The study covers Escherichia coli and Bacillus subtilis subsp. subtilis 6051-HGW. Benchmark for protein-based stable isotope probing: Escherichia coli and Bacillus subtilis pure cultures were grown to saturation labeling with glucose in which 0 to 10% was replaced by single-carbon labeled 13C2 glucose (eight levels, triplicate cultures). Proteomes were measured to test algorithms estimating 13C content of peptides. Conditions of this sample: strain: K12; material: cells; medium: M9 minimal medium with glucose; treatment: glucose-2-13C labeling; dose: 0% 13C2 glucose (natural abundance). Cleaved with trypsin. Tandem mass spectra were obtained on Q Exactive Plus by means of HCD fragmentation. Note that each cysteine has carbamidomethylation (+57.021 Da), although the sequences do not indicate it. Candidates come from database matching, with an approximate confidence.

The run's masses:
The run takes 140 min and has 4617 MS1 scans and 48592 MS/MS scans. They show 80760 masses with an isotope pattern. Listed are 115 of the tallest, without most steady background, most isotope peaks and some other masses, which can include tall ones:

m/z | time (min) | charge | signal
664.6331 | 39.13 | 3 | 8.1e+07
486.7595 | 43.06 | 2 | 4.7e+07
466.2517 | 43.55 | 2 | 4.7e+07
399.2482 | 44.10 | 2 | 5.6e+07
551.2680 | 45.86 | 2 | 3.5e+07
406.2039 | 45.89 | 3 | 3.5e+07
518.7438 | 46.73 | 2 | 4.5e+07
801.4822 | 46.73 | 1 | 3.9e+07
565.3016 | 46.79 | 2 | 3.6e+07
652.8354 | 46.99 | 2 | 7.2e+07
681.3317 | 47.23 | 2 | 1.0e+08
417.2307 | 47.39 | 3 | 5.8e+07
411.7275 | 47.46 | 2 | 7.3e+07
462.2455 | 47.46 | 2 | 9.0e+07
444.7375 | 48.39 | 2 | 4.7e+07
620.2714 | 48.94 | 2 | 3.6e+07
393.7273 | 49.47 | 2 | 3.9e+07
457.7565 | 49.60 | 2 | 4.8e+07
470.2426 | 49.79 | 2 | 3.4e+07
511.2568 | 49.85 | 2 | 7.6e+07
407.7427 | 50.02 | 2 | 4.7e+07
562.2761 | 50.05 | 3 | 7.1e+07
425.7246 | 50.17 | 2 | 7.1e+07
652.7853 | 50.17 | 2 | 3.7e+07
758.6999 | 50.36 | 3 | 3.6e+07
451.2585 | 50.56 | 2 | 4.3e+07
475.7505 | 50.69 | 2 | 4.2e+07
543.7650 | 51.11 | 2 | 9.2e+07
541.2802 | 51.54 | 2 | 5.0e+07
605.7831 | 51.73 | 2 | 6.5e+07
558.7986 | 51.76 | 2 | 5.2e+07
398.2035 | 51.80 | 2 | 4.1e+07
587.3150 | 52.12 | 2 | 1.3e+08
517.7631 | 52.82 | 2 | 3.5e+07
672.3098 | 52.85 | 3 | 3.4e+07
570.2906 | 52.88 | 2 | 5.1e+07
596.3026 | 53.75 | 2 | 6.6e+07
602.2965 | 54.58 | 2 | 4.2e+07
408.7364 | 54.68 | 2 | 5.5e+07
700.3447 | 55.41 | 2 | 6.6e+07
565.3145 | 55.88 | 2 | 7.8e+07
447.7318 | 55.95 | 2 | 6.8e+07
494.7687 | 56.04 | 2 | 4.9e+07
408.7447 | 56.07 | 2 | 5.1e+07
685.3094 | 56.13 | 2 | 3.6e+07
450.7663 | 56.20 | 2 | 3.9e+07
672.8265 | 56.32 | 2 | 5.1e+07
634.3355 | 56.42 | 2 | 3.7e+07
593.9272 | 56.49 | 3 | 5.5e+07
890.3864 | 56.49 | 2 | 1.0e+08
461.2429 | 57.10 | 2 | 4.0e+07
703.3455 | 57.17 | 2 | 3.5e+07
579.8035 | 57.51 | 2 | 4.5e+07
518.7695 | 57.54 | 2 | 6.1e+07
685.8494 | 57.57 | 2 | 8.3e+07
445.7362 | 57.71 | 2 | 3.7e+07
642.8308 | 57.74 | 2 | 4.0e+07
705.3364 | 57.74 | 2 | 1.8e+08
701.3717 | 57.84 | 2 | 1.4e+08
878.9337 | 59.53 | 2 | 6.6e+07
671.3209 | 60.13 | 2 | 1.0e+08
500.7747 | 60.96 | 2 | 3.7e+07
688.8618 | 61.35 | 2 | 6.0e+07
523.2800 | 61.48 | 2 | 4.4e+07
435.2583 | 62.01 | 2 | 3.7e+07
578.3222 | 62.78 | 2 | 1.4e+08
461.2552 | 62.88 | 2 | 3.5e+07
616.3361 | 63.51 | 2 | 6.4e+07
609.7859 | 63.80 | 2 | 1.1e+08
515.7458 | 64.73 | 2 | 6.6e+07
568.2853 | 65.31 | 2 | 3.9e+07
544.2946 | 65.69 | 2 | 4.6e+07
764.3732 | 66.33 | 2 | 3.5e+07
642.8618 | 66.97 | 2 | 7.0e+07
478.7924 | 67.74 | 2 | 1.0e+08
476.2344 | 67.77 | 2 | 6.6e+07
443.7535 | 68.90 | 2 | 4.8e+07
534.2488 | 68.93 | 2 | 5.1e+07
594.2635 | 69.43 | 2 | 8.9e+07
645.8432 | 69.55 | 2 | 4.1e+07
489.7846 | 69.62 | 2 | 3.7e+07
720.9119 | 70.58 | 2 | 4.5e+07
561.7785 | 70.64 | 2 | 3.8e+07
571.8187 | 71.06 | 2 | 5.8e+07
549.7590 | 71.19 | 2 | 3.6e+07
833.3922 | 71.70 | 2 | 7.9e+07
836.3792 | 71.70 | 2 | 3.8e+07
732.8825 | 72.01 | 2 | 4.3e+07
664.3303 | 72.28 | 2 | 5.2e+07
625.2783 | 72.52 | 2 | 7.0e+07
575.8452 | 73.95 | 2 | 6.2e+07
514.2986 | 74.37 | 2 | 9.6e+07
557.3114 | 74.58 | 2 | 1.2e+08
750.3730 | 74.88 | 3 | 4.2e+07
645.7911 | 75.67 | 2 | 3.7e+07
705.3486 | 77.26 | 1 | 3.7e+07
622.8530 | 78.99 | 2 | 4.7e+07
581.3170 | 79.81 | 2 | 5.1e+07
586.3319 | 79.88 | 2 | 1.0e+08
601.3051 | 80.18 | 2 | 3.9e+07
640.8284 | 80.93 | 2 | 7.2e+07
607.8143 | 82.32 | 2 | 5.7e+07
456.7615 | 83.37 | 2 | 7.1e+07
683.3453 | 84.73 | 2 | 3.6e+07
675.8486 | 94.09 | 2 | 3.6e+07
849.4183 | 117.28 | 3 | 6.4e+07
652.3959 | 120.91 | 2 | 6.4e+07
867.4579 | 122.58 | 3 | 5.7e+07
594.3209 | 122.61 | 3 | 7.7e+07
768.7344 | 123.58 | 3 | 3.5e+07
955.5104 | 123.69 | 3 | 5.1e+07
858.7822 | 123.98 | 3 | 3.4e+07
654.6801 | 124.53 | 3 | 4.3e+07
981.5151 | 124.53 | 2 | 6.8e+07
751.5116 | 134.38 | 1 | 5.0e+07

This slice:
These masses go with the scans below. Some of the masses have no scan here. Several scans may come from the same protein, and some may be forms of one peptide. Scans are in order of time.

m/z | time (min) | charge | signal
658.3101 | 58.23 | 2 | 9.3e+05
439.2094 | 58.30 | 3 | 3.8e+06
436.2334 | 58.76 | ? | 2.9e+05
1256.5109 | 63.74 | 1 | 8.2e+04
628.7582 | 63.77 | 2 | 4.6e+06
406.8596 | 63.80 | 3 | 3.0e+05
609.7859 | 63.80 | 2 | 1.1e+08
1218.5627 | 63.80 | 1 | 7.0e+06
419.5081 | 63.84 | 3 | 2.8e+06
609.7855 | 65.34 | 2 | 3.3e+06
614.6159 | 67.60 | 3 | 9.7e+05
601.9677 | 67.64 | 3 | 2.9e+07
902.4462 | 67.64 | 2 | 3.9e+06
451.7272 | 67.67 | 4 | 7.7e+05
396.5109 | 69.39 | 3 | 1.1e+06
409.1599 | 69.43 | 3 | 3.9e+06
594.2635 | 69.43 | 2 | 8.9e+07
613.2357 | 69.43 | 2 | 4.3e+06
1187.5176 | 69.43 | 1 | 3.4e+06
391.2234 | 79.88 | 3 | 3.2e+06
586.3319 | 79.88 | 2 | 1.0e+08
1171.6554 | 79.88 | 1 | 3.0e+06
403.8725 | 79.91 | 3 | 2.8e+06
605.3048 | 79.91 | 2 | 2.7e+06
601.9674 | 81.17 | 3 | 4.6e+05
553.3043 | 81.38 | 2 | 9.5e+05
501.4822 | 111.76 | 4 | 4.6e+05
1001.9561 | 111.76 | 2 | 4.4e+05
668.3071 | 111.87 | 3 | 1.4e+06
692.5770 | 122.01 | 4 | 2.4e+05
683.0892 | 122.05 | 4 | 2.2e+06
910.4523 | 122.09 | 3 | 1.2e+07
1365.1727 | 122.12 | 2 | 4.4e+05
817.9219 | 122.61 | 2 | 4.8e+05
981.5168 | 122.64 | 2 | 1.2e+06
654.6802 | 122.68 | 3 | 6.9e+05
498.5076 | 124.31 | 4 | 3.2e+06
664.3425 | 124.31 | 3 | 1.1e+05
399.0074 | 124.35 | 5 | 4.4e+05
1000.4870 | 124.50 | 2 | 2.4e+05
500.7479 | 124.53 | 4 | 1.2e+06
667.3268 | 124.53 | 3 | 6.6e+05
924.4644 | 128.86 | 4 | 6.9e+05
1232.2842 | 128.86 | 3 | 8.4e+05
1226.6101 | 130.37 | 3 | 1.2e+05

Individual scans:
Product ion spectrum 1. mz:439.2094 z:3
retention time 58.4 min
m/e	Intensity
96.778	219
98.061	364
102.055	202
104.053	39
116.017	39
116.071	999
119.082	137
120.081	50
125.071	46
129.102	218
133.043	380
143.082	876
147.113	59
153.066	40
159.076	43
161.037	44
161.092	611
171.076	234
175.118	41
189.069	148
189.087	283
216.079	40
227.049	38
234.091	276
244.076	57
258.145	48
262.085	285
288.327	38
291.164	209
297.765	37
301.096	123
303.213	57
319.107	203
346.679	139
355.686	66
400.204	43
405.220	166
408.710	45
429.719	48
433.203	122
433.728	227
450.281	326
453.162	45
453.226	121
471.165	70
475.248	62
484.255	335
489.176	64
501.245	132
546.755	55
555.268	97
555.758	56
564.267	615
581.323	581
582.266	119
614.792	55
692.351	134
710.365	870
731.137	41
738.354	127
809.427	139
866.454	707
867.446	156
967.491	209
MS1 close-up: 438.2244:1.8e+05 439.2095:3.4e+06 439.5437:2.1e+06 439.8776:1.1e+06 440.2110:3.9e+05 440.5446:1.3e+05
Possible sequences:
1. STCTGVEMFRK (99%)
Protein: Elongation factor Tu (tufA, P0A6N3)
Fragment annotation: immonium E 102.06 | immonium M 104.05 | immonium F 120.08 | y1-18 129.10 | immonium C(cam) 133.04 | y1 147.11 | internal TG 159.08 | a2 161.09 | b2-18 171.08 | b2 189.09 | internal TC-28 234.09 | internal TC-18 244.08 | internal TGV 258.15 | internal TC 262.09 | y4^2 291.16 | internal CTG-18 301.10 | y2 303.21 | internal CTG 319.11 | y5-18^2 346.68 | y5^2 355.69 | y6^2 405.22 | prec-18^3 433.20 | y7^2 433.73 | y3 450.28 | y8-18^2 475.25 | y8^2 484.26 | b5-18 489.18 | y9-18^2 555.27 | y9-17^2 555.76 | y9^2 564.27 | y4 581.32 | y10^2 614.79 | y5-18 692.35 | y5 710.37 | y6 809.43 | y7 866.45 | y8 967.49

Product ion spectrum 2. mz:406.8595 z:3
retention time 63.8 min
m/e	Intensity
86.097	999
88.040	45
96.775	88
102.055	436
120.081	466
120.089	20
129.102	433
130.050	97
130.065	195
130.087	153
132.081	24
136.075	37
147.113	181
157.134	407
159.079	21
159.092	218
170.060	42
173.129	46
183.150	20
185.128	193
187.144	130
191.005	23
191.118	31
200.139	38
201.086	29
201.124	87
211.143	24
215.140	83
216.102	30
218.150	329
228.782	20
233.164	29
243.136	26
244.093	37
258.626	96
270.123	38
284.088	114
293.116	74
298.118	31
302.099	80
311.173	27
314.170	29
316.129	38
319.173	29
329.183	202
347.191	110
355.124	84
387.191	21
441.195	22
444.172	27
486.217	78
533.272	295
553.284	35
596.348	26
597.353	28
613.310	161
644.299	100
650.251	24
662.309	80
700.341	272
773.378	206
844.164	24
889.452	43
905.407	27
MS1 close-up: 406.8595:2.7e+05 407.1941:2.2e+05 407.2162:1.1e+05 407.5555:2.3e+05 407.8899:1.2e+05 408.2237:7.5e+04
Possible sequences:
1. ALEGDAEWEAK (99%)
Protein: Elongation factor Tu (tufA, P0A6N3) (or a close relative)
Fragment annotation: immonium L/I 86.10 | immonium D 88.04 | immonium E 102.06 | y1-18 129.10 | y1-17 130.09 | y1 147.11 | a2 157.13 | immonium W 159.09 | b2 185.13 | y2-18 200.14 | internal AE 201.09 | y2-17 201.12 | internal LE-28 215.14 | y2 218.15 | internal LE 243.14 | internal GDA 244.09 | y4-17^2 258.63 | internal EGD-18 284.09 | internal EW-18 298.12 | internal EGD 302.10 | b3 314.17 | internal EW 316.13 | y3-18 329.18 | y3 347.19 | b5 486.22 | y4 533.27 | y5-18 644.30 | y5 662.31 | y8 905.41

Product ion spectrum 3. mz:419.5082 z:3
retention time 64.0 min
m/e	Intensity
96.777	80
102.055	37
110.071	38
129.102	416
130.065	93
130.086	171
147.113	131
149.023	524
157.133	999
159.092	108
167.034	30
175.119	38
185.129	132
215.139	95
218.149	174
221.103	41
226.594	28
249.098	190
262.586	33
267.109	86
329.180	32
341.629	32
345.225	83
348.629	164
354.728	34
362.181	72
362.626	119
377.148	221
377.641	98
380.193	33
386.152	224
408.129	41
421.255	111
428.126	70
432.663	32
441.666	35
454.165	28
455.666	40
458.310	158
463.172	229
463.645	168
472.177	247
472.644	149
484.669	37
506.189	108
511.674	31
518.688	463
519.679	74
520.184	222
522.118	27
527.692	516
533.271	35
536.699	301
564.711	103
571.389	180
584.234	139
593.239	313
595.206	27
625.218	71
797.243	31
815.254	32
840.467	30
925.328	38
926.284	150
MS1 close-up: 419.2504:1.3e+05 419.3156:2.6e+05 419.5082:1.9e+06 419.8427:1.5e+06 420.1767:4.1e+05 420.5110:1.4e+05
Against scan 2, this peptide measures about 37.95 Da heavier. Shared peaks include that scan's b2, y1, y2 and y4.
Possible sequences:
1. ALEGDAEWEAK with a calcium ion in place of two protons (+37.947 Da); the site is not settled (90%)
Protein: Elongation factor Tu (tufA, P0A6N3) (or a close relative)
Fragment annotation: immonium E 102.06 | y1-18 129.10 | y1-17 130.09 | y1 147.11 | a2 157.13 | immonium W 159.09 | b2 185.13 | y2 218.15 | y3-18 329.18 | y8-18^2 463.17 | y8^2 472.18 | y9-18^2 527.69 | y4 533.27 | y9^2 536.70 | y10-18^2 584.23 | y10^2 593.24 | b6 595.21 | y8-18 925.33

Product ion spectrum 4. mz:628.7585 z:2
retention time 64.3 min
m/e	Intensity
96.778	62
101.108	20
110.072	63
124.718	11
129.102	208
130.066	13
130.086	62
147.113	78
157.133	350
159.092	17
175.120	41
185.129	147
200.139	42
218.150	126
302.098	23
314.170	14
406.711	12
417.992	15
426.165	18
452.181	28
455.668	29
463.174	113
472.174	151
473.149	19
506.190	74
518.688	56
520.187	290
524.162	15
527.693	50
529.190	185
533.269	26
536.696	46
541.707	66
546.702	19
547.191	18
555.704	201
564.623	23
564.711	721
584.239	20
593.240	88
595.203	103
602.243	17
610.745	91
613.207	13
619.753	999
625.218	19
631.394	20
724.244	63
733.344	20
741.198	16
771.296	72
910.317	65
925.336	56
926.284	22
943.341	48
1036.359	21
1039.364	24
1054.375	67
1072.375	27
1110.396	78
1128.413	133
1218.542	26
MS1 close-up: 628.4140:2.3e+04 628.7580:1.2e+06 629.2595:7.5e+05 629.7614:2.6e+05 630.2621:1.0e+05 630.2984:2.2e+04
Same neutral mass as scan 3, at another charge and at about the same time. The peaks in common include that scan's b2, b6, y1, y2, y4, y8^2, y9^2 and y10^2.
Possible sequences:
1. ALEGDAEWEAK with a calcium ion in place of two protons (+37.947 Da); the site is not settled (90%)
Protein: Elongation factor Tu (tufA, P0A6N3) (or a close relative)
Fragment annotation: immonium K 101.11 | y1-18 129.10 | y1-17 130.09 | y1 147.11 | a2 157.13 | immonium W 159.09 | b2 185.13 | y2-18 200.14 | y2 218.15 | b3 314.17 | y8-18^2 463.17 | y8^2 472.17 | b5 524.16 | y9-18^2 527.69 | y4 533.27 | y9^2 536.70 | y10-18^2 584.24 | y10^2 593.24 | b6 595.20 | prec-18^2 619.75 | b7 724.24 | y6 733.34 | b8 910.32 | y8-18 925.34 | y8 943.34 | b9 1039.36 | y9-18 1054.38 | y9 1072.38 | b10 1110.40

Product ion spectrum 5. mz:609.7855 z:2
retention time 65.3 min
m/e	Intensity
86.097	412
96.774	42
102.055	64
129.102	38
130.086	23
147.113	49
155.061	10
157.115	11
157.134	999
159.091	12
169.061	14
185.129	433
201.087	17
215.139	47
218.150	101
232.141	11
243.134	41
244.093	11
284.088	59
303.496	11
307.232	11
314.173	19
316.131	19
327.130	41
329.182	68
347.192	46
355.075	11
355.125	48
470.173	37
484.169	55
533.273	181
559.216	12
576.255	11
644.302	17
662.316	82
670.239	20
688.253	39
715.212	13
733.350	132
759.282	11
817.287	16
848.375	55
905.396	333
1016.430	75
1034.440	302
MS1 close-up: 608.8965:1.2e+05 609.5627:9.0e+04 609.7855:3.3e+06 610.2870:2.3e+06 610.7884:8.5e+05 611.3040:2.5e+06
The same neutral mass as scan 2, at another charge. Shared peaks include scan 2's b2, b3, y1, y2, y3, y4, y5 and y8.
Possible sequences:
1. ALEGDAEWEAK (99%)
Protein: Elongation factor Tu (tufA, P0A6N3) (or a close relative)
Fragment annotation: immonium L/I 86.10 | immonium E 102.06 | y1-18 129.10 | y1-17 130.09 | y1 147.11 | a2 157.13 | immonium W 159.09 | b2 185.13 | internal AE 201.09 | internal LE-28 215.14 | y2 218.15 | internal LE 243.13 | internal GDA 244.09 | b3 314.17 | internal EW 316.13 | y3-18 329.18 | y3 347.19 | y4 533.27 | y5-18 644.30 | y5 662.32 | y6 733.35 | y7 848.38 | y8 905.40 | y9-18 1016.43 | y9 1034.44

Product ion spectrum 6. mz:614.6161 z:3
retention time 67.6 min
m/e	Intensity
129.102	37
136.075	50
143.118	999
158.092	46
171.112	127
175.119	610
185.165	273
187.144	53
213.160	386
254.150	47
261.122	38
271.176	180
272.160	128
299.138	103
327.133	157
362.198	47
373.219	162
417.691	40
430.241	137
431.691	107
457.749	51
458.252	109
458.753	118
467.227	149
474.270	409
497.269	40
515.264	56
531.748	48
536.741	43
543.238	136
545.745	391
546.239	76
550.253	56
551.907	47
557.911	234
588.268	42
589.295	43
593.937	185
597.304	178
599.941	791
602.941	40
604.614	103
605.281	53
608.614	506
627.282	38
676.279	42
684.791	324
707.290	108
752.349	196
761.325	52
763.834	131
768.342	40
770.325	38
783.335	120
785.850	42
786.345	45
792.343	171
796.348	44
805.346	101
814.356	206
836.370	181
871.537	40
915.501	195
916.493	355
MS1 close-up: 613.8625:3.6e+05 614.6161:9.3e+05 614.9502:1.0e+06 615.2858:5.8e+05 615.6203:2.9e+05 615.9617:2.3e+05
Possible sequences:
1. GITINTSHVEYDTPTR and a calcium ion in place of two protons (+37.947 Da), position not fixed by the fragments (40%)
2. other (60%)
Protein: Elongation factor Tu (tufA, P0A6N3), if the peptide is right
Fragment annotation: immonium Y 136.08 | a2 143.12 | y1-17 158.09 | b2 171.11 | y1 175.12 | b3-18 254.15 | b3 272.16 | y3 373.22 | y4 474.27 | b10-18^2 536.74 | b10^2 545.75 | y14^3 557.91 | y5 589.30 | prec-18^3 608.61 | b11^2 627.28 | b12-17^2 676.28 | b12^2 684.79 | y6 752.35 | y13^2 785.85 | y13^2 isotope 786.35 | y14^2 836.37

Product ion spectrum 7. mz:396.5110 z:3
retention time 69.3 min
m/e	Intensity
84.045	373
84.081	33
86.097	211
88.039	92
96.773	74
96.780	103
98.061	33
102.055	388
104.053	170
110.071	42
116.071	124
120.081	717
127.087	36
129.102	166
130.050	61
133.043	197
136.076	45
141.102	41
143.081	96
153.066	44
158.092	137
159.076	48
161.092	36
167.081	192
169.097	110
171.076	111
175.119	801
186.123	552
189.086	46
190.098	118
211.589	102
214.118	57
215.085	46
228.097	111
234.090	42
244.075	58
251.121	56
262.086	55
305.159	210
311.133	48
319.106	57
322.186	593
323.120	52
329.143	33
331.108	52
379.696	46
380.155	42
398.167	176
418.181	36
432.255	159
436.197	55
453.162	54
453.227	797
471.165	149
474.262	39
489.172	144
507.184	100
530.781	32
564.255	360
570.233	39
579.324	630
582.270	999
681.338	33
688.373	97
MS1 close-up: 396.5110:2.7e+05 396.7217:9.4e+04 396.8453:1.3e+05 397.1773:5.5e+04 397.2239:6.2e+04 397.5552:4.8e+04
Compared with scan 1, this peptide measures about 128.10 Da lighter. Recurring here: that scan's b2. Moved by the same mass: that scan's y2 to 175.12 (y1 here), y3 to 322.19 (y2 here), y4 to 453.23 (y3 here), y5 to 582.27 (y4 here), y6 to 681.34 (y5 here).
Possible sequences:
1. STCTGVEMFR (99%)
Protein: Elongation factor Tu (tufA, P0A6N3)
Fragment annotation: immonium E-18 84.05 | immonium E 102.06 | immonium M 104.05 | immonium F 120.08 | immonium C(cam) 133.04 | y1-17 158.09 | internal TG 159.08 | a2 161.09 | b2-18 171.08 | y1 175.12 | b2 189.09 | internal TC-28 234.09 | internal TC-18 244.08 | internal TC 262.09 | y2-17 305.16 | internal CTG 319.11 | y2 322.19 | b3-18 331.11 | y3-17 436.20 | y3 453.23 | b5-18 489.17 | b5 507.18 | y4-18 564.26 | y4 582.27 | y5 681.34

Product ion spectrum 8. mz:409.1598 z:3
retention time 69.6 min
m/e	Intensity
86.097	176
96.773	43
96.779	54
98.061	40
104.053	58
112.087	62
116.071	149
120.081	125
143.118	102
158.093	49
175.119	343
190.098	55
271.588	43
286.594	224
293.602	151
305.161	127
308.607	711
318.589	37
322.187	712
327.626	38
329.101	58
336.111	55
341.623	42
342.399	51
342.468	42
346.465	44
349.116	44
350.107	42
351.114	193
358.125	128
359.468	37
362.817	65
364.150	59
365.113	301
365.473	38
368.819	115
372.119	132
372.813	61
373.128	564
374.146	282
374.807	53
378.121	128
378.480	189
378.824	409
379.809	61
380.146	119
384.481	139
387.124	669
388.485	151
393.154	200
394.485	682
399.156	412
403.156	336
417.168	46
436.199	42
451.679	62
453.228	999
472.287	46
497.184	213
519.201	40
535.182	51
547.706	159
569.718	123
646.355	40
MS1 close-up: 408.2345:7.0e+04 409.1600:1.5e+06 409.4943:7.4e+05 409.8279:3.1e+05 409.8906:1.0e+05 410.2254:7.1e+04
Compared with scan 7, this peptide measures about 37.95 Da heavier. Shared peaks include scan 7's y1, y2 and y3.
Possible sequences:
1. STCTGVEMFR, carrying a calcium ion in place of two protons (+37.947 Da) at an undetermined site (90%)
Protein: Elongation factor Tu (tufA, P0A6N3)
Fragment annotation: immonium M 104.05 | immonium R-17 112.09 | immonium F 120.08 | y1-17 158.09 | y1 175.12 | y2-17 305.16 | y2 322.19 | y8^3 346.47 | b3 349.12 | y6-17^2 380.15 | prec-18^3 403.16 | y3-17 436.20 | y3 453.23 | y8^2 519.20 | y9^2 569.72

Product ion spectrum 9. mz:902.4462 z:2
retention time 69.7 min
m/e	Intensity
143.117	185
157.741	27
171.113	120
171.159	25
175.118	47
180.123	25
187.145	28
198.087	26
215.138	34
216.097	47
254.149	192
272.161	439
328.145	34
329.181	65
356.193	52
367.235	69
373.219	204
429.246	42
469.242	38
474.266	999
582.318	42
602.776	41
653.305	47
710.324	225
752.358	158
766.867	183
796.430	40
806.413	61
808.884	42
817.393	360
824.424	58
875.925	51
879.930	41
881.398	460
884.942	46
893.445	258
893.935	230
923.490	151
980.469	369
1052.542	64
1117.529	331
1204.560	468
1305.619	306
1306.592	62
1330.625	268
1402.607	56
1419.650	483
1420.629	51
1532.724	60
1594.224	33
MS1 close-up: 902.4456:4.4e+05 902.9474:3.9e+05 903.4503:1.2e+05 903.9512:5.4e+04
Possible sequences:
1. GITINTSHVEYDTPTR (99%)
Protein: Elongation factor Tu (tufA, P0A6N3)
Fragment annotation: a2 143.12 | b2 171.11 | y1 175.12 | internal IT-28 187.15 | internal NT-18 198.09 | internal IT 215.14 | internal NT 216.10 | b3-18 254.15 | b3 272.16 | internal TIN 329.18 | y3-17 356.19 | b4-18 367.24 | y3 373.22 | y4 474.27 | b6-18 582.32 | y10^2 602.78 | y11^2 653.31 | y12^2 710.32 | y6 752.36 | y13^2 766.87 | a8 796.43 | b8-18 806.41 | y14-17^2 808.88 | y14^2 817.39 | b8 824.42 | y7 881.40 | prec-18^2 893.45 | prec-17^2 893.94 | b9 923.49 | y8 980.47 | b10 1052.54 | y9 1117.53 | y10 1204.56 | y11 1305.62 | b12 1330.63 | y12-17 1402.61 | y12 1419.65 | y13 1532.72

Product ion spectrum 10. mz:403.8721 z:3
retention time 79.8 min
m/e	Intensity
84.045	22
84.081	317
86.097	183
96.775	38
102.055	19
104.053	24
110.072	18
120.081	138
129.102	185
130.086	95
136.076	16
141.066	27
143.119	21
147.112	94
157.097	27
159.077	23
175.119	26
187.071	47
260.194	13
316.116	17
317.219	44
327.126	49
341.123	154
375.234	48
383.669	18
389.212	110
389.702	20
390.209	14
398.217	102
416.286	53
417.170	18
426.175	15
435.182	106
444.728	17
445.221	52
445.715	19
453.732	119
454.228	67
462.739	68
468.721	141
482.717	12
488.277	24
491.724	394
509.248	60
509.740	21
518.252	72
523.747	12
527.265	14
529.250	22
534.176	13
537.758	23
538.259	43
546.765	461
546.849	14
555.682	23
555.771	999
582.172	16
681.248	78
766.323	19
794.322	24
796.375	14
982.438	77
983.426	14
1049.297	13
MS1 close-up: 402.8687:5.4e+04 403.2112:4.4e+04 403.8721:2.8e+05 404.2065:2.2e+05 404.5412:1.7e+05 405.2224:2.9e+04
Possible sequences:
1. VGEEVEIVGIK with a calcium ion in place of two protons (+37.947 Da); the site is not settled (90%)
Protein: Elongation factor Tu (tufA, P0A6N3)
Fragment annotation: immonium E-18 84.05 | immonium K-17 84.08 | immonium L/I 86.10 | immonium E 102.06 | a2 129.10 | y1-17 130.09 | y1 147.11 | b2 157.10 | internal GE-28 159.08 | internal GE 187.07 | y2 260.19 | internal GEE 316.12 | y3 317.22 | y7-18^2 389.21 | y7-17^2 389.70 | y7^2 398.22 | y4 416.29 | y8-18^2 453.73 | y8-17^2 454.23 | y8^2 462.74 | y9-18^2 518.25 | y9^2 527.27 | y10-18^2 546.77 | y10^2 555.77 | b6 681.25 | b7 794.32

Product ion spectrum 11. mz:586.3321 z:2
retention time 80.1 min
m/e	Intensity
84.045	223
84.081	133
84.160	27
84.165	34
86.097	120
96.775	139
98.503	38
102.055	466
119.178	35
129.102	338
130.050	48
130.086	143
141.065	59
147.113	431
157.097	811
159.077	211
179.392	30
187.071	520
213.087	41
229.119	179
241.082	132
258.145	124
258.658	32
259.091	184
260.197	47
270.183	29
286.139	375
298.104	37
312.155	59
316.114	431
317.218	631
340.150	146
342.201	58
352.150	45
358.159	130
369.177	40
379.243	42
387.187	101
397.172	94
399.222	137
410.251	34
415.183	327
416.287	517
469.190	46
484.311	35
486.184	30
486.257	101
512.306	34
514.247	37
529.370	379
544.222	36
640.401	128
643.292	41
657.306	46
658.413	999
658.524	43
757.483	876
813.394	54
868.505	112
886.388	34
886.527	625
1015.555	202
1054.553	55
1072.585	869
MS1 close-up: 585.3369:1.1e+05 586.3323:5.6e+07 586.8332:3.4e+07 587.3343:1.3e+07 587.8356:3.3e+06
Compared with scan 10, the neutral mass is about 37.94 Da lighter. Recurring here: that scan's b2, y1, y2, y3 and y4. Moved by the same mass, divided by the ion's charge: scan 10's b6 to 643.29, y7^2 to 379.24.
Possible sequences:
1. VGEEVEIVGIK (99%)
Protein: Elongation factor Tu (tufA, P0A6N3)
Fragment annotation: immonium E-18 84.05 | immonium K-17 84.08 | immonium L/I 86.10 | immonium E 102.06 | a2 129.10 | y1-17 130.09 | y1 147.11 | b2 157.10 | internal GE-28 159.08 | internal GE 187.07 | internal EV 229.12 | internal EE-18 241.08 | a3 258.15 | internal EE 259.09 | y2 260.20 | internal IVG 270.18 | b3 286.14 | internal GEE-18 298.10 | internal GEE 316.11 | y3 317.22 | internal EEV-18 340.15 | internal VEI 342.20 | internal EEV 358.16 | y7^2 379.24 | a4 387.19 | b4-18 397.17 | internal EIVG 399.22 | b4 415.18 | y4 416.29 | a5 486.26 | b5 514.25 | y5 529.37 | y6-18 640.40 | b6 643.29 | y6 658.41 | y7 757.48 | y8-18 868.51 | y8 886.53 | y9 1015.56 | y10 1072.59

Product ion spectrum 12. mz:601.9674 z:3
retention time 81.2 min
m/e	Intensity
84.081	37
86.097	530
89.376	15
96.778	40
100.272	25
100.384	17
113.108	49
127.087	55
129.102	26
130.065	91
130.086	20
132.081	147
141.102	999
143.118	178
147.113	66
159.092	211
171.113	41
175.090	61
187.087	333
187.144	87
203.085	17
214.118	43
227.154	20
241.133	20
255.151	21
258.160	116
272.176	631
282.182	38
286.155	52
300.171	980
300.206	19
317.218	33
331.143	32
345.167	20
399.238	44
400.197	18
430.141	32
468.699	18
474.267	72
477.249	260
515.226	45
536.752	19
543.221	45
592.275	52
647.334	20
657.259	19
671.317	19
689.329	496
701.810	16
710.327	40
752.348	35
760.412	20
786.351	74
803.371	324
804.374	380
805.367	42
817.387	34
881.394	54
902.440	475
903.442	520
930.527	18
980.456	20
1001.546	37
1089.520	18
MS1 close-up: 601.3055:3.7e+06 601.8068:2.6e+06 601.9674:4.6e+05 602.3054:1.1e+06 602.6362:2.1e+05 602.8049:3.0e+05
The same neutral mass as scan 9, at another charge, but 11 min later. Recurring here: scan 9's b2, y4, y6, y7, y8, y12^2 and y14^2.
Possible sequences:
1. GITINTSHVEYDTPTR (90%)
Protein: Elongation factor Tu (tufA, P0A6N3)
Fragment annotation: immonium L/I 86.10 | a2 143.12 | b2 171.11 | y2-18 258.16 | y4 474.27 | y12-17^2 701.81 | y12^2 710.33 | y6 752.35 | y14^2 817.39 | y7 881.39 | y8 980.46
Another precursor seems to contribute: LWVNPDCGLK [z=2] - y1 147.11 | b2 300.17 | y3 317.22 | b3 399.24 | y4 477.25 | y5 592.28 | y7 803.37 | y8 902.44

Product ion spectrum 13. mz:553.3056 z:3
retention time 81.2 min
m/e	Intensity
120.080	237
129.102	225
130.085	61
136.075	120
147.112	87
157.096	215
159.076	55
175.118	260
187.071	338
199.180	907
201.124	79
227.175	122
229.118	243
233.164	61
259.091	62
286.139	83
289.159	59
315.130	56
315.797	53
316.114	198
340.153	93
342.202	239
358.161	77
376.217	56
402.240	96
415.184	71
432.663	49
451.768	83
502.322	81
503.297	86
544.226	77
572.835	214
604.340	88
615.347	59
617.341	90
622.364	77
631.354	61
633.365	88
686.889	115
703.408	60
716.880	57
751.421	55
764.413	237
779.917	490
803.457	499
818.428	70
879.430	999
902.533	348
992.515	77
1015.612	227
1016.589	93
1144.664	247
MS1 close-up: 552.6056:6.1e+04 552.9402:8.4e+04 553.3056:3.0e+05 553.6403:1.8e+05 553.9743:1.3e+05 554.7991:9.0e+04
Relative to scan 11, the neutral mass is about 486.25 Da heavier. Recurring here: scan 11's b2, b3, b4 and y1. Shifted by that mass, divided by the ion's charge: scan 11's y3 to 803.46 (y7 here), y4 to 902.53 (y8 here), y5 to 1015.61 (y9 here), y6 to 1144.66 (y10 here), y7^2 to 622.36 (y11^2 here).
Possible sequences:
1. VGEEVEIVGIKETQK (99%)
Protein: Elongation factor Tu (tufA, P0A6N3)
Fragment annotation: a2 129.10 | y1-17 130.09 | y1 147.11 | b2 157.10 | b3 286.14 | internal GEE 316.11 | internal EEV 358.16 | y3 376.22 | y7^2 402.24 | b4 415.18 | y8^2 451.77 | y10^2 572.84 | y5-18 615.35 | y11^2 622.36 | y5 633.37 | y12^2 686.89 | y13^2 751.42 | y14^2 779.92 | y7 803.46 | y8 902.53 | y9 1015.61 | y10 1144.66
Another precursor seems to contribute: LIDFNGGTLR [z=2] - y1 175.12 | b2 227.18 | b3 342.20 | y5 503.30 | y8 879.43 | y9 992.52

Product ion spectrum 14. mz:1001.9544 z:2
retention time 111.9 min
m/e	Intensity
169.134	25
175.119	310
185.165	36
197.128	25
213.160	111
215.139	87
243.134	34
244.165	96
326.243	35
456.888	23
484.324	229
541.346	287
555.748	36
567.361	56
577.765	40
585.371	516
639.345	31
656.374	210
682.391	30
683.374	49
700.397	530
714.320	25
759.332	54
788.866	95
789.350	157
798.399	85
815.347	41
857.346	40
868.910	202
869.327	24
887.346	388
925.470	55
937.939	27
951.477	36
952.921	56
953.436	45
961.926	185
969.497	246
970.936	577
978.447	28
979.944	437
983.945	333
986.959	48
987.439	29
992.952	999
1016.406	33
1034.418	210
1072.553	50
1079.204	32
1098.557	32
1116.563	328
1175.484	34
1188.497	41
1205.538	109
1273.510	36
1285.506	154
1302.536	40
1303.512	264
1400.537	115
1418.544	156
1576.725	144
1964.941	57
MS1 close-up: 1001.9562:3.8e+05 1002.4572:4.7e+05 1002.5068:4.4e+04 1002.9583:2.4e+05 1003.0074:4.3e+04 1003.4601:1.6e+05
Possible sequences:
1. ELLSQYDFPGDDTPIVR + a calcium ion in place of two protons (+37.947 Da) (site open) (90%)
Protein: Elongation factor Tu (tufA, P0A6N3)
Fragment annotation: y1 175.12 | internal IV-28 185.17 | internal IV 213.16 | a2 215.14 | b2 243.13 | y4 484.32 | y5-18 567.36 | y5 585.37 | y6-18 682.39 | y6-17 683.37 | y6 700.40 | y7-17 798.40 | y14-18^2 815.35 | b7-18 869.33 | b7 887.35 | y9 969.50 | prec-18^2 992.95 | b8-18 1016.41 | b8 1034.42 | y10-18 1098.56 | y10 1116.56 | b10 1188.50 | b11-18 1285.51 | b11 1303.51 | b12-18 1400.54 | b12 1418.54

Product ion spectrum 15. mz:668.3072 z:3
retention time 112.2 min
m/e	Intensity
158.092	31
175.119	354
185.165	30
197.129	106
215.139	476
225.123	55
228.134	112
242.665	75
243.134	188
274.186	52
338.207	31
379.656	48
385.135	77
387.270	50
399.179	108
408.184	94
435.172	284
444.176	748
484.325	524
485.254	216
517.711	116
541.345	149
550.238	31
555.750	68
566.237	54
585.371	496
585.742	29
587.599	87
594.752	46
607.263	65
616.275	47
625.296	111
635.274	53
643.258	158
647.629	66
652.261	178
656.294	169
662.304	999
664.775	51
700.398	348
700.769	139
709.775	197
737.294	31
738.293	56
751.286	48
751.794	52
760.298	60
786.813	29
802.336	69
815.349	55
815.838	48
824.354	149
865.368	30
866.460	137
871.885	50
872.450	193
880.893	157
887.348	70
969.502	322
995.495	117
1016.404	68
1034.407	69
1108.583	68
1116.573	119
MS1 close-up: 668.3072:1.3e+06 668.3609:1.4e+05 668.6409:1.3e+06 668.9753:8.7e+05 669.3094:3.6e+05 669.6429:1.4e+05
The same neutral mass as scan 14, at another charge and at about the same time. Shared peaks include scan 14's b7, b8, y1, y4, y5, y6, y9 and y10.
Possible sequences:
1. ELLSQYDFPGDDTPIVR + a calcium ion in place of two protons (+37.947 Da) (site open) (90%)
Protein: Elongation factor Tu (tufA, P0A6N3)
Fragment annotation: y1-17 158.09 | y1 175.12 | a2 215.14 | b2-18 225.12 | y4^2 242.67 | b2 243.13 | y2 274.19 | b3-18 338.21 | internal PGDD 385.14 | y3 387.27 | y4 484.33 | y9^2 485.25 | y5 585.37 | y15^3 587.60 | y16^3 625.30 | y11^2 635.27 | prec-18^3 662.30 | y6 700.40 | y14-18^2 815.35 | y14-17^2 815.84 | y14^2 824.35 | y15-18^2 871.89 | y8 872.45 | y15^2 880.89 | b7 887.35 | y9 969.50 | b8-18 1016.40 | b8 1034.41 | y10 1116.57

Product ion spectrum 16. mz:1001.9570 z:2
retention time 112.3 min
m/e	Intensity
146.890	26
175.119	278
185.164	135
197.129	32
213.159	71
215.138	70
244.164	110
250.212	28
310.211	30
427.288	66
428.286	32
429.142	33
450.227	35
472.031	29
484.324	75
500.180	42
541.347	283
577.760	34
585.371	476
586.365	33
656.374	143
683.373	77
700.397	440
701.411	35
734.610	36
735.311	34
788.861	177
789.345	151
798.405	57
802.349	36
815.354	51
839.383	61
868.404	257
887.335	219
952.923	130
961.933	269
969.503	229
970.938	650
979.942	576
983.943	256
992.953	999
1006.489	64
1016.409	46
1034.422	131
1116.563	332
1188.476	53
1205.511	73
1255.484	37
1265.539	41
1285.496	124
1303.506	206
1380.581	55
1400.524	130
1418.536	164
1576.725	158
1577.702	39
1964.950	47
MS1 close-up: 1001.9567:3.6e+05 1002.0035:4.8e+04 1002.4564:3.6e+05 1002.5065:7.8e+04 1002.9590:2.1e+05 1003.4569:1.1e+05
Possible sequences:
1. ELLSQYDFPGDDTPIVR and a calcium ion in place of two protons (+37.947 Da), position not fixed by the fragments (40%)
2. other (60%)
Protein: Elongation factor Tu (tufA, P0A6N3), if the peptide is right
Fragment annotation: y1 175.12 | internal IV-28 185.16 | internal IV 213.16 | internal PIV 310.21 | y4 484.32 | y5 585.37 | y6-17 683.37 | y6 700.40 | y7-17 798.41 | b7 887.34 | y9 969.50 | prec-18^2 992.95 | b8-18 1016.41 | b8 1034.42 | y10 1116.56 | b10 1188.48 | b11-18 1285.50 | b11 1303.51 | b12-18 1400.52 | b12 1418.54

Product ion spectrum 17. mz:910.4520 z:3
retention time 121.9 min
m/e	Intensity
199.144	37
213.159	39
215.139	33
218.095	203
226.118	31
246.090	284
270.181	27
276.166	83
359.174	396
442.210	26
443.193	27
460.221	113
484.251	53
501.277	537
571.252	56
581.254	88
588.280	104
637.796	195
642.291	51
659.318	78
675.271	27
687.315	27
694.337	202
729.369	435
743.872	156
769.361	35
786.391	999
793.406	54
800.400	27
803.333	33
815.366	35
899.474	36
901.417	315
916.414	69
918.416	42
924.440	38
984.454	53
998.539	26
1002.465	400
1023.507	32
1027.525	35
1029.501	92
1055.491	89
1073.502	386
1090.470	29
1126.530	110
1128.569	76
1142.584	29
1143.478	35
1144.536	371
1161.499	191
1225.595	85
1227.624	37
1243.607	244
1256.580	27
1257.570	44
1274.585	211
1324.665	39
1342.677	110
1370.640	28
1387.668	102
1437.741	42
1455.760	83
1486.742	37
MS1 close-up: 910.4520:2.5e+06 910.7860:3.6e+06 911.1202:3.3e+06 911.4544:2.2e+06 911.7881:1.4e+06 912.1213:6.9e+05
Possible sequences:
1. NMITGAAQMDGAILVVAATDGPMPQTR (99%)
Protein: Elongation factor Tu (tufA, P0A6N3)
Fragment annotation: internal VV 199.14 | internal LV 213.16 | internal IT 215.14 | a2 218.10 | internal PQ 226.12 | b2 246.09 | internal VVA 270.18 | y2 276.17 | b3 359.17 | b4-18 442.21 | b4-17 443.19 | b4 460.22 | y4-17 484.25 | y4 501.28 | b6-17 571.25 | b6 588.28 | b7-17 642.29 | b7 659.32 | y6 729.37 | b8-18 769.36 | y7 786.39 | y8 901.42 | b9 918.42 | y9-18 984.45 | y9 1002.47 | y10-18 1055.49 | y10 1073.50 | b11 1090.47 | y11-18 1126.53 | y11 1144.54 | b12 1161.50 | y12-18 1225.60 | y12 1243.61 | b13-18 1256.58 | b13 1274.59 | y13-18 1324.67 | y13 1342.68 | b14-17 1370.64 | b14 1387.67 | y14-18 1437.74 | y14 1455.76 | b15 1486.74

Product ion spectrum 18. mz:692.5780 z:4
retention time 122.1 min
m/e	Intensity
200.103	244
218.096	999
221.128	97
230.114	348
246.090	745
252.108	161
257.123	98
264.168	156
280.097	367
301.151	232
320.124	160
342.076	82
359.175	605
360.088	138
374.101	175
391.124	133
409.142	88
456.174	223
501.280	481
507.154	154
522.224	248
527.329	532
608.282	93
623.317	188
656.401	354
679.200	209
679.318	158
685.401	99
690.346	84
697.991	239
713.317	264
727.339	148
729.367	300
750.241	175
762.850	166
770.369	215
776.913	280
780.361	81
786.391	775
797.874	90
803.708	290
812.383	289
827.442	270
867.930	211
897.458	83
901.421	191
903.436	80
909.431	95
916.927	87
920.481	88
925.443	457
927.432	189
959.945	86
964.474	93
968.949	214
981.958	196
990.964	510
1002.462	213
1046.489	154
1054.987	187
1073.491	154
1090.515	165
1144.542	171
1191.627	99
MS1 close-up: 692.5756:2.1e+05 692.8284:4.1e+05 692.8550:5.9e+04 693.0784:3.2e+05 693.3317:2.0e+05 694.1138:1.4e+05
Against scan 17, this peptide measures about 37.95 Da heavier. The peaks in common include scan 17's b3, y4, y6, y7, y8, y9, y10 and y11.
Possible sequences:
1. NMITGAAQMDGAILVVAATDGPMPQTR and a calcium ion in place of two protons (+37.947 Da), position not fixed by the fragments (90%)
Protein: Elongation factor Tu (tufA, P0A6N3)
Fragment annotation: internal AQ 200.10 | a2 218.10 | internal QT 230.11 | b2 246.09 | internal TGAA 301.15 | b3 359.18 | y4 501.28 | y6 729.37 | y7 786.39 | y8 901.42 | y18-17^2 916.93 | y18^2 925.44 | y19-18^2 981.96 | y19^2 990.96 | y9 1002.46 | y20-17^2 1046.49 | y20^2 1054.99 | y10 1073.49 | y21^2 1090.52 | y11 1144.54

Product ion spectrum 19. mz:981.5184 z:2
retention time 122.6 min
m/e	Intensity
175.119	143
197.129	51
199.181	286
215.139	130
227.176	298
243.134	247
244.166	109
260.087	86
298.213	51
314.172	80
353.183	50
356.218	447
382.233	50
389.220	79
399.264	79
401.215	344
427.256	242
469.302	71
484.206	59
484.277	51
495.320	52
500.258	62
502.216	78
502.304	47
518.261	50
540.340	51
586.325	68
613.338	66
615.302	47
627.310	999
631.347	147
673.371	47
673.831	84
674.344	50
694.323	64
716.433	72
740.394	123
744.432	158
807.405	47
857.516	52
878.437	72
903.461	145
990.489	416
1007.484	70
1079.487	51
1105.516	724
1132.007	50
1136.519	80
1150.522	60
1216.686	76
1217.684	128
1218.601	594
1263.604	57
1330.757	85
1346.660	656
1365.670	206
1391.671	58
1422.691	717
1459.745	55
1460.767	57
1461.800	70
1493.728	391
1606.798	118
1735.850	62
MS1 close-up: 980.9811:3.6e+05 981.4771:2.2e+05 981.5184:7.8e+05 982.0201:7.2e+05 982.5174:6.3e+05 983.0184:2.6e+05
Possible sequences:
1. ILELAGFLDSYIPEPER (99%)
Protein: Elongation factor Tu (tufA, P0A6N3)
Fragment annotation: y1 175.12 | a2 199.18 | b2 227.18 | internal ELA 314.17 | b3 356.22 | internal LAGF 389.22 | y3 401.22 | internal LELA 427.26 | b4 469.30 | b5 540.34 | y5 627.31 | a7 716.43 | y6 740.39 | b7 744.43 | b8 857.52 | y7 903.46 | y8 990.49 | y9 1105.52 | y10 1218.60 | y11 1365.67 | y12 1422.69 | y13 1493.73 | y15 1735.85
Another precursor seems to contribute: LESGDLPLEEALNEFER [z=2] - b2 243.13 | b5 502.22 | b6 615.30 | y6 807.41 | y7 878.44 | y8 1007.48 | y9 1136.52 | y11 1346.66 | y12 1459.75

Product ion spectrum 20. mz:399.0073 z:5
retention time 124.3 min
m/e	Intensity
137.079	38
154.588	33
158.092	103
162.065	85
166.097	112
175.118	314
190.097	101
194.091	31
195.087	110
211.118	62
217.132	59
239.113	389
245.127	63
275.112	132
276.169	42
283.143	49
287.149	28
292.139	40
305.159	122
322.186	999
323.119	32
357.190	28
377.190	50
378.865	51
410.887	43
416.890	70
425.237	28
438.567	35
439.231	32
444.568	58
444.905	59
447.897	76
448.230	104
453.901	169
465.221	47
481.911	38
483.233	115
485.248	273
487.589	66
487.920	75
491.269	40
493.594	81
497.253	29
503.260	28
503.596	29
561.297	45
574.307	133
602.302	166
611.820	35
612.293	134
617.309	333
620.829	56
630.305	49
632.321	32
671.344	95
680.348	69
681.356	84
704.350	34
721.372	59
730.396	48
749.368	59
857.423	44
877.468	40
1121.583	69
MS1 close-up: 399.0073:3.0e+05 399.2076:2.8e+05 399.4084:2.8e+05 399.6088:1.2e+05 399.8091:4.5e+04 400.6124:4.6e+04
Possible sequences:
1. HTPFFKGYRPQFYFR (99%)
Protein: Elongation factor Tu (tufA, P0A6N3)
Fragment annotation: y1-17 158.09 | y1 175.12 | a2 211.12 | internal PF-28 217.13 | b2 239.11 | internal PF 245.13 | internal FK 276.17 | y2-17 305.16 | y2 322.19 | internal GYR 377.19 | b9^3 378.87 | b11^3 453.90 | b4-18 465.22 | b4 483.23 | y3 485.25 | y11^3 503.60 | a5 602.30 | b5-18 612.29 | y9^2 617.31 | b5 630.31 | y4 632.32 | b11-18^2 671.34 | b11^2 680.35 | y10^2 681.36 | y6 857.42

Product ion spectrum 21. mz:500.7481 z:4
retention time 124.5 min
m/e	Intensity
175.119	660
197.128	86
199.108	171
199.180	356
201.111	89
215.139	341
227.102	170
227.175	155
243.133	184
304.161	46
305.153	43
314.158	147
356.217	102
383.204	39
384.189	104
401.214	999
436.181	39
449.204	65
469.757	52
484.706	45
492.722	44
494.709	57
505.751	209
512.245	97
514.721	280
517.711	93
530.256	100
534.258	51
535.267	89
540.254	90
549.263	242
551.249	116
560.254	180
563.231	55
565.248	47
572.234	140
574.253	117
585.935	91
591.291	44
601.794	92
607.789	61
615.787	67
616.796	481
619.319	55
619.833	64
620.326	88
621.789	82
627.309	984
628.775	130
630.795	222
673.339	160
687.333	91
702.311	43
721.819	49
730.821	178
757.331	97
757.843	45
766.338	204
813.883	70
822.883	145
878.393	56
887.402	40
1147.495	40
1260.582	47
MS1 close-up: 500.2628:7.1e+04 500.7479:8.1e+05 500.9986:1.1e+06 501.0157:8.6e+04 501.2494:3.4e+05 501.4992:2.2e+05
Against scan 19, the neutral mass is about 37.94 Da heavier. The peaks in common include that scan's b2, b3, y1, y3 and y5.
Possible sequences:
1. ILELAGFLDSYIPEPER plus a calcium ion in place of two protons (+37.947 Da), site not determined (90%)
Protein: Elongation factor Tu (tufA, P0A6N3)
Fragment annotation: y1 175.12 | internal PE-28 199.11 | a2 199.18 | y3^2 201.11 | internal LE-28 215.14 | internal PE 227.10 | b2 227.18 | internal LE 243.13 | y2 304.16 | y5-18^2 305.15 | y5^2 314.16 | b3 356.22 | y3-18 383.20 | y3-17 384.19 | y3 401.21 | y4-18 512.25 | y4 530.26 | y9-18^2 563.23 | y9^2 572.23 | y5 627.31 | y10^2 628.78 | y11^2 702.31 | y12-18^2 721.82 | y12^2 730.82 | y13-18^2 757.33 | y13^2 766.34 | y14-18^2 813.88 | y14^2 822.88 | y15-18^2 878.39 | y15^2 887.40 | b11 1260.58

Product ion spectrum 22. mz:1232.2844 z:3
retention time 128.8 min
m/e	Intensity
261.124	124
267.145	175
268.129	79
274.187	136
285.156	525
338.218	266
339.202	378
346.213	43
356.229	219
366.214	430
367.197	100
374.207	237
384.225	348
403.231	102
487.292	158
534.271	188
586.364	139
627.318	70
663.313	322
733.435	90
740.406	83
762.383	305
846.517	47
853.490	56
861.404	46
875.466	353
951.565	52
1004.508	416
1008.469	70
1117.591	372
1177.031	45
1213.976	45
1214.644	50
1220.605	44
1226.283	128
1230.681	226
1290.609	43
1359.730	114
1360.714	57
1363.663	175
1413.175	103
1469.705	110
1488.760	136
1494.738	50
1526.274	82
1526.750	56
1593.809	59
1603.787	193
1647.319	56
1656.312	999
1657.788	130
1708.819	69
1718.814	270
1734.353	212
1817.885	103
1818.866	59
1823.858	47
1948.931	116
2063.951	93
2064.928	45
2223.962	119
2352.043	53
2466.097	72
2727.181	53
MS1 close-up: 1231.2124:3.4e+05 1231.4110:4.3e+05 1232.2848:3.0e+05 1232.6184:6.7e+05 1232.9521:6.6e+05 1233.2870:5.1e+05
Possible sequences:
1. QVGVPYIIVFLNKCDMVDDEELLELVEMEVR (99%)
Protein: Elongation factor Tu (tufA, P0A6N3)
Fragment annotation: internal PY 261.12 | b3-18 267.15 | b3-17 268.13 | y2 274.19 | b3 285.16 | a4 356.23 | b4-18 366.21 | b4-17 367.20 | internal PYI 374.21 | b4 384.23 | y3 403.23 | internal PYII 487.29 | y4 534.27 | internal PYIIV 586.36 | b6-17 627.32 | y5 663.31 | b7-17 740.41 | y6 762.38 | b8-17 853.49 | y7 875.47 | b9-18 951.57 | y8 1004.51 | y9 1117.59 | prec-18^3 1226.28 | y10 1230.68 | y11 1359.73 | y23^2 1413.18 | y24^2 1469.71 | y12 1488.76 | y25^2 1526.27 | y13 1603.79 | y27-18^2 1647.32 | y27^2 1656.31 | y14 1718.81 | y29^2 1734.35 | y15 1817.89 | y16 1948.93 | y17 2063.95 | y18 2223.96 | y20 2466.10

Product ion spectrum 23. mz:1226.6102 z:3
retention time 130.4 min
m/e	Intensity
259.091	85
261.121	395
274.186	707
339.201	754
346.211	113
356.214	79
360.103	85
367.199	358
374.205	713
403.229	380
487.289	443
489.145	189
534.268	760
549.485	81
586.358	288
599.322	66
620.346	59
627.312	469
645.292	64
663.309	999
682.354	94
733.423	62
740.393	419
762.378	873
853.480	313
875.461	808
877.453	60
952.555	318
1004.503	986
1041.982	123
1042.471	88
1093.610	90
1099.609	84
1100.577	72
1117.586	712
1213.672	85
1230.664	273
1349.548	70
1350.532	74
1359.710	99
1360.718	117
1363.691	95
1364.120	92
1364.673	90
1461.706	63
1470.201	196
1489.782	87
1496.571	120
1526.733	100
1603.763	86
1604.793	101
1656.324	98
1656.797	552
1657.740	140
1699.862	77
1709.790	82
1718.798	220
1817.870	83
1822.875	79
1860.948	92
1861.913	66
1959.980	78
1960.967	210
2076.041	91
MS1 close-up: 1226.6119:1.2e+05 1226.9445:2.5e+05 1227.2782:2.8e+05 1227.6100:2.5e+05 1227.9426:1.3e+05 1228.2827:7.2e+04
Compared with scan 22, the neutral mass is about 17.02 Da lighter. Shared peaks include that scan's y8, y9, y10, y11, y13, y14, y15 and y27^2. Moved by the same mass: that scan's b4 to 367.20.
Possible sequences:
1. [-17.0265]-QVGVPYIIVFLNKCDMVDDEELLELVEMEVR (99%)
Protein: Elongation factor Tu (tufA, P0A6N3)
Fragment annotation: internal EE 259.09 | internal PY 261.12 | y2 274.19 | a4 339.20 | internal ELL 356.21 | internal DDE 360.10 | b4 367.20 | internal PYI 374.21 | y3 403.23 | internal PYII 487.29 | internal DDEE 489.15 | y4 534.27 | internal PYIIV 586.36 | b6 627.31 | y5-18 645.29 | y5 663.31 | internal PYIIVF 733.42 | b7 740.39 | y6 762.38 | b8 853.48 | y7 875.46 | b9 952.56 | y8 1004.50 | b10 1099.61 | y9-17 1100.58 | y9 1117.59 | y10 1230.66 | y11 1359.71 | y11 isotope 1360.72 | y13 1603.76 | y27^2 1656.32 | y14 1718.80 | y15 1817.87 | b16 1860.95 | b17 1959.98

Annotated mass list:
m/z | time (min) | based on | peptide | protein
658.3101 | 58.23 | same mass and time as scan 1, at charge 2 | STCTGVEMFRK | tufA
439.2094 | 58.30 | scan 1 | STCTGVEMFRK | tufA
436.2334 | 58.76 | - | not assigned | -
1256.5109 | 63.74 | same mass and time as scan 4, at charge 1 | ALEGDAEWEAK + a calcium ion in place of two protons (+37.947 Da) (site open) | tufA (or a close relative)
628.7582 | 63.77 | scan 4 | ALEGDAEWEAK with a calcium ion in place of two protons (+37.947 Da); the site is not settled | tufA (or a close relative)
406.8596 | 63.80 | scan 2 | ALEGDAEWEAK | tufA (or a close relative)
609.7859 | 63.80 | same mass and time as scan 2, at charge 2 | ALEGDAEWEAK | tufA (or a close relative)
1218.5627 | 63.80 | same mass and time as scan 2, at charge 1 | ALEGDAEWEAK | tufA (or a close relative)
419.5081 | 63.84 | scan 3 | ALEGDAEWEAK with a calcium ion in place of two protons (+37.947 Da) (unlocalised) | tufA (or a close relative)
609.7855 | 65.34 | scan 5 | ALEGDAEWEAK | tufA (or a close relative)
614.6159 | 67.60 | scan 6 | GITINTSHVEYDTPTR with a calcium ion in place of two protons (+37.947 Da) (unlocalised) (only a guess) | tufA, if the peptide is right
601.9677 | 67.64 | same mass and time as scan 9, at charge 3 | GITINTSHVEYDTPTR | tufA
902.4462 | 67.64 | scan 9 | GITINTSHVEYDTPTR | tufA
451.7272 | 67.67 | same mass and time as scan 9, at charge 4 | GITINTSHVEYDTPTR | tufA
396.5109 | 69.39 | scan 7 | STCTGVEMFR | tufA
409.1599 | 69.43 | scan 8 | STCTGVEMFR with a calcium ion in place of two protons (+37.947 Da) (unlocalised) | tufA
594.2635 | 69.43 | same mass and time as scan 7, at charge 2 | STCTGVEMFR | tufA
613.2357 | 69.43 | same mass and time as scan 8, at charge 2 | STCTGVEMFR + a calcium ion in place of two protons (+37.947 Da) (site open) | tufA
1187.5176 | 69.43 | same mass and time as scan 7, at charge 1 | STCTGVEMFR | tufA
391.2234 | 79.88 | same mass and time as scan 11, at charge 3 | VGEEVEIVGIK | tufA
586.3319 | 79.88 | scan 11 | VGEEVEIVGIK | tufA
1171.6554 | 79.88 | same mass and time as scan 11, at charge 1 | VGEEVEIVGIK | tufA
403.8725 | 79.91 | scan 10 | VGEEVEIVGIK + a calcium ion in place of two protons (+37.947 Da) (site open) | tufA
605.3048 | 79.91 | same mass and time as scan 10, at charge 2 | VGEEVEIVGIK and a calcium ion in place of two protons (+37.947 Da), position not fixed by the fragments | tufA
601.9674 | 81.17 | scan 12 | GITINTSHVEYDTPTR | tufA
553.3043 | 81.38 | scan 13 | VGEEVEIVGIKETQK | tufA
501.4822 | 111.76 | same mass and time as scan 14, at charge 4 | ELLSQYDFPGDDTPIVR plus a calcium ion in place of two protons (+37.947 Da), site not determined | tufA
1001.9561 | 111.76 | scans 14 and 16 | ELLSQYDFPGDDTPIVR plus a calcium ion in place of two protons (+37.947 Da), site not determined | tufA
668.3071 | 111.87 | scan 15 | ELLSQYDFPGDDTPIVR plus a calcium ion in place of two protons (+37.947 Da), site not determined | tufA
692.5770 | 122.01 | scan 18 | NMITGAAQMDGAILVVAATDGPMPQTR, carrying a calcium ion in place of two protons (+37.947 Da) at an undetermined site | tufA
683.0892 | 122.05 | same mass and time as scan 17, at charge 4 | NMITGAAQMDGAILVVAATDGPMPQTR | tufA
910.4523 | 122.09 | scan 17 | NMITGAAQMDGAILVVAATDGPMPQTR | tufA
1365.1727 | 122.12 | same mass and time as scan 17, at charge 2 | NMITGAAQMDGAILVVAATDGPMPQTR | tufA
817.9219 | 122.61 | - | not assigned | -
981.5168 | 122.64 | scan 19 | ILELAGFLDSYIPEPER | tufA
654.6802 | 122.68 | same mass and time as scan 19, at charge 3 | ILELAGFLDSYIPEPER | tufA
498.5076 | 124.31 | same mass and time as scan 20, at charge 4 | HTPFFKGYRPQFYFR | tufA
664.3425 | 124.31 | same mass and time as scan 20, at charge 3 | HTPFFKGYRPQFYFR | tufA
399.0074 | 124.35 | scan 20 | HTPFFKGYRPQFYFR | tufA
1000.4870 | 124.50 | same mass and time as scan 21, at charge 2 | ILELAGFLDSYIPEPER, carrying a calcium ion in place of two protons (+37.947 Da) at an undetermined site | tufA
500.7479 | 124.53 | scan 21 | ILELAGFLDSYIPEPER and a calcium ion in place of two protons (+37.947 Da), position not fixed by the fragments | tufA
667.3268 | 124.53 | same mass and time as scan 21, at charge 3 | ILELAGFLDSYIPEPER + a calcium ion in place of two protons (+37.947 Da) (site open) | tufA
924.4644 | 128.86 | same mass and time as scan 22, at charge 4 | QVGVPYIIVFLNKCDMVDDEELLELVEMEVR | tufA
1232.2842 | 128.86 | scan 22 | QVGVPYIIVFLNKCDMVDDEELLELVEMEVR | tufA
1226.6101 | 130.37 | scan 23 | [-17.0265]-QVGVPYIIVFLNKCDMVDDEELLELVEMEVR | tufA

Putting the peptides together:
- Scans 1, 2, 3, 4, 5, 7, 8, 9, 10, 11, 12, 13, 14, 15, 17, 18, 19, 20, 21, 22 and 23: 11 peptides of Elongation factor Tu (tufA, P0A6N3). These scans cover residues 60-75, 91-117, 125-172, 178-205, 239-264 and 320-334 of its 394 residues. 1 of the peptides could also come from a close relative. Scans 6 and 16 may belong here too.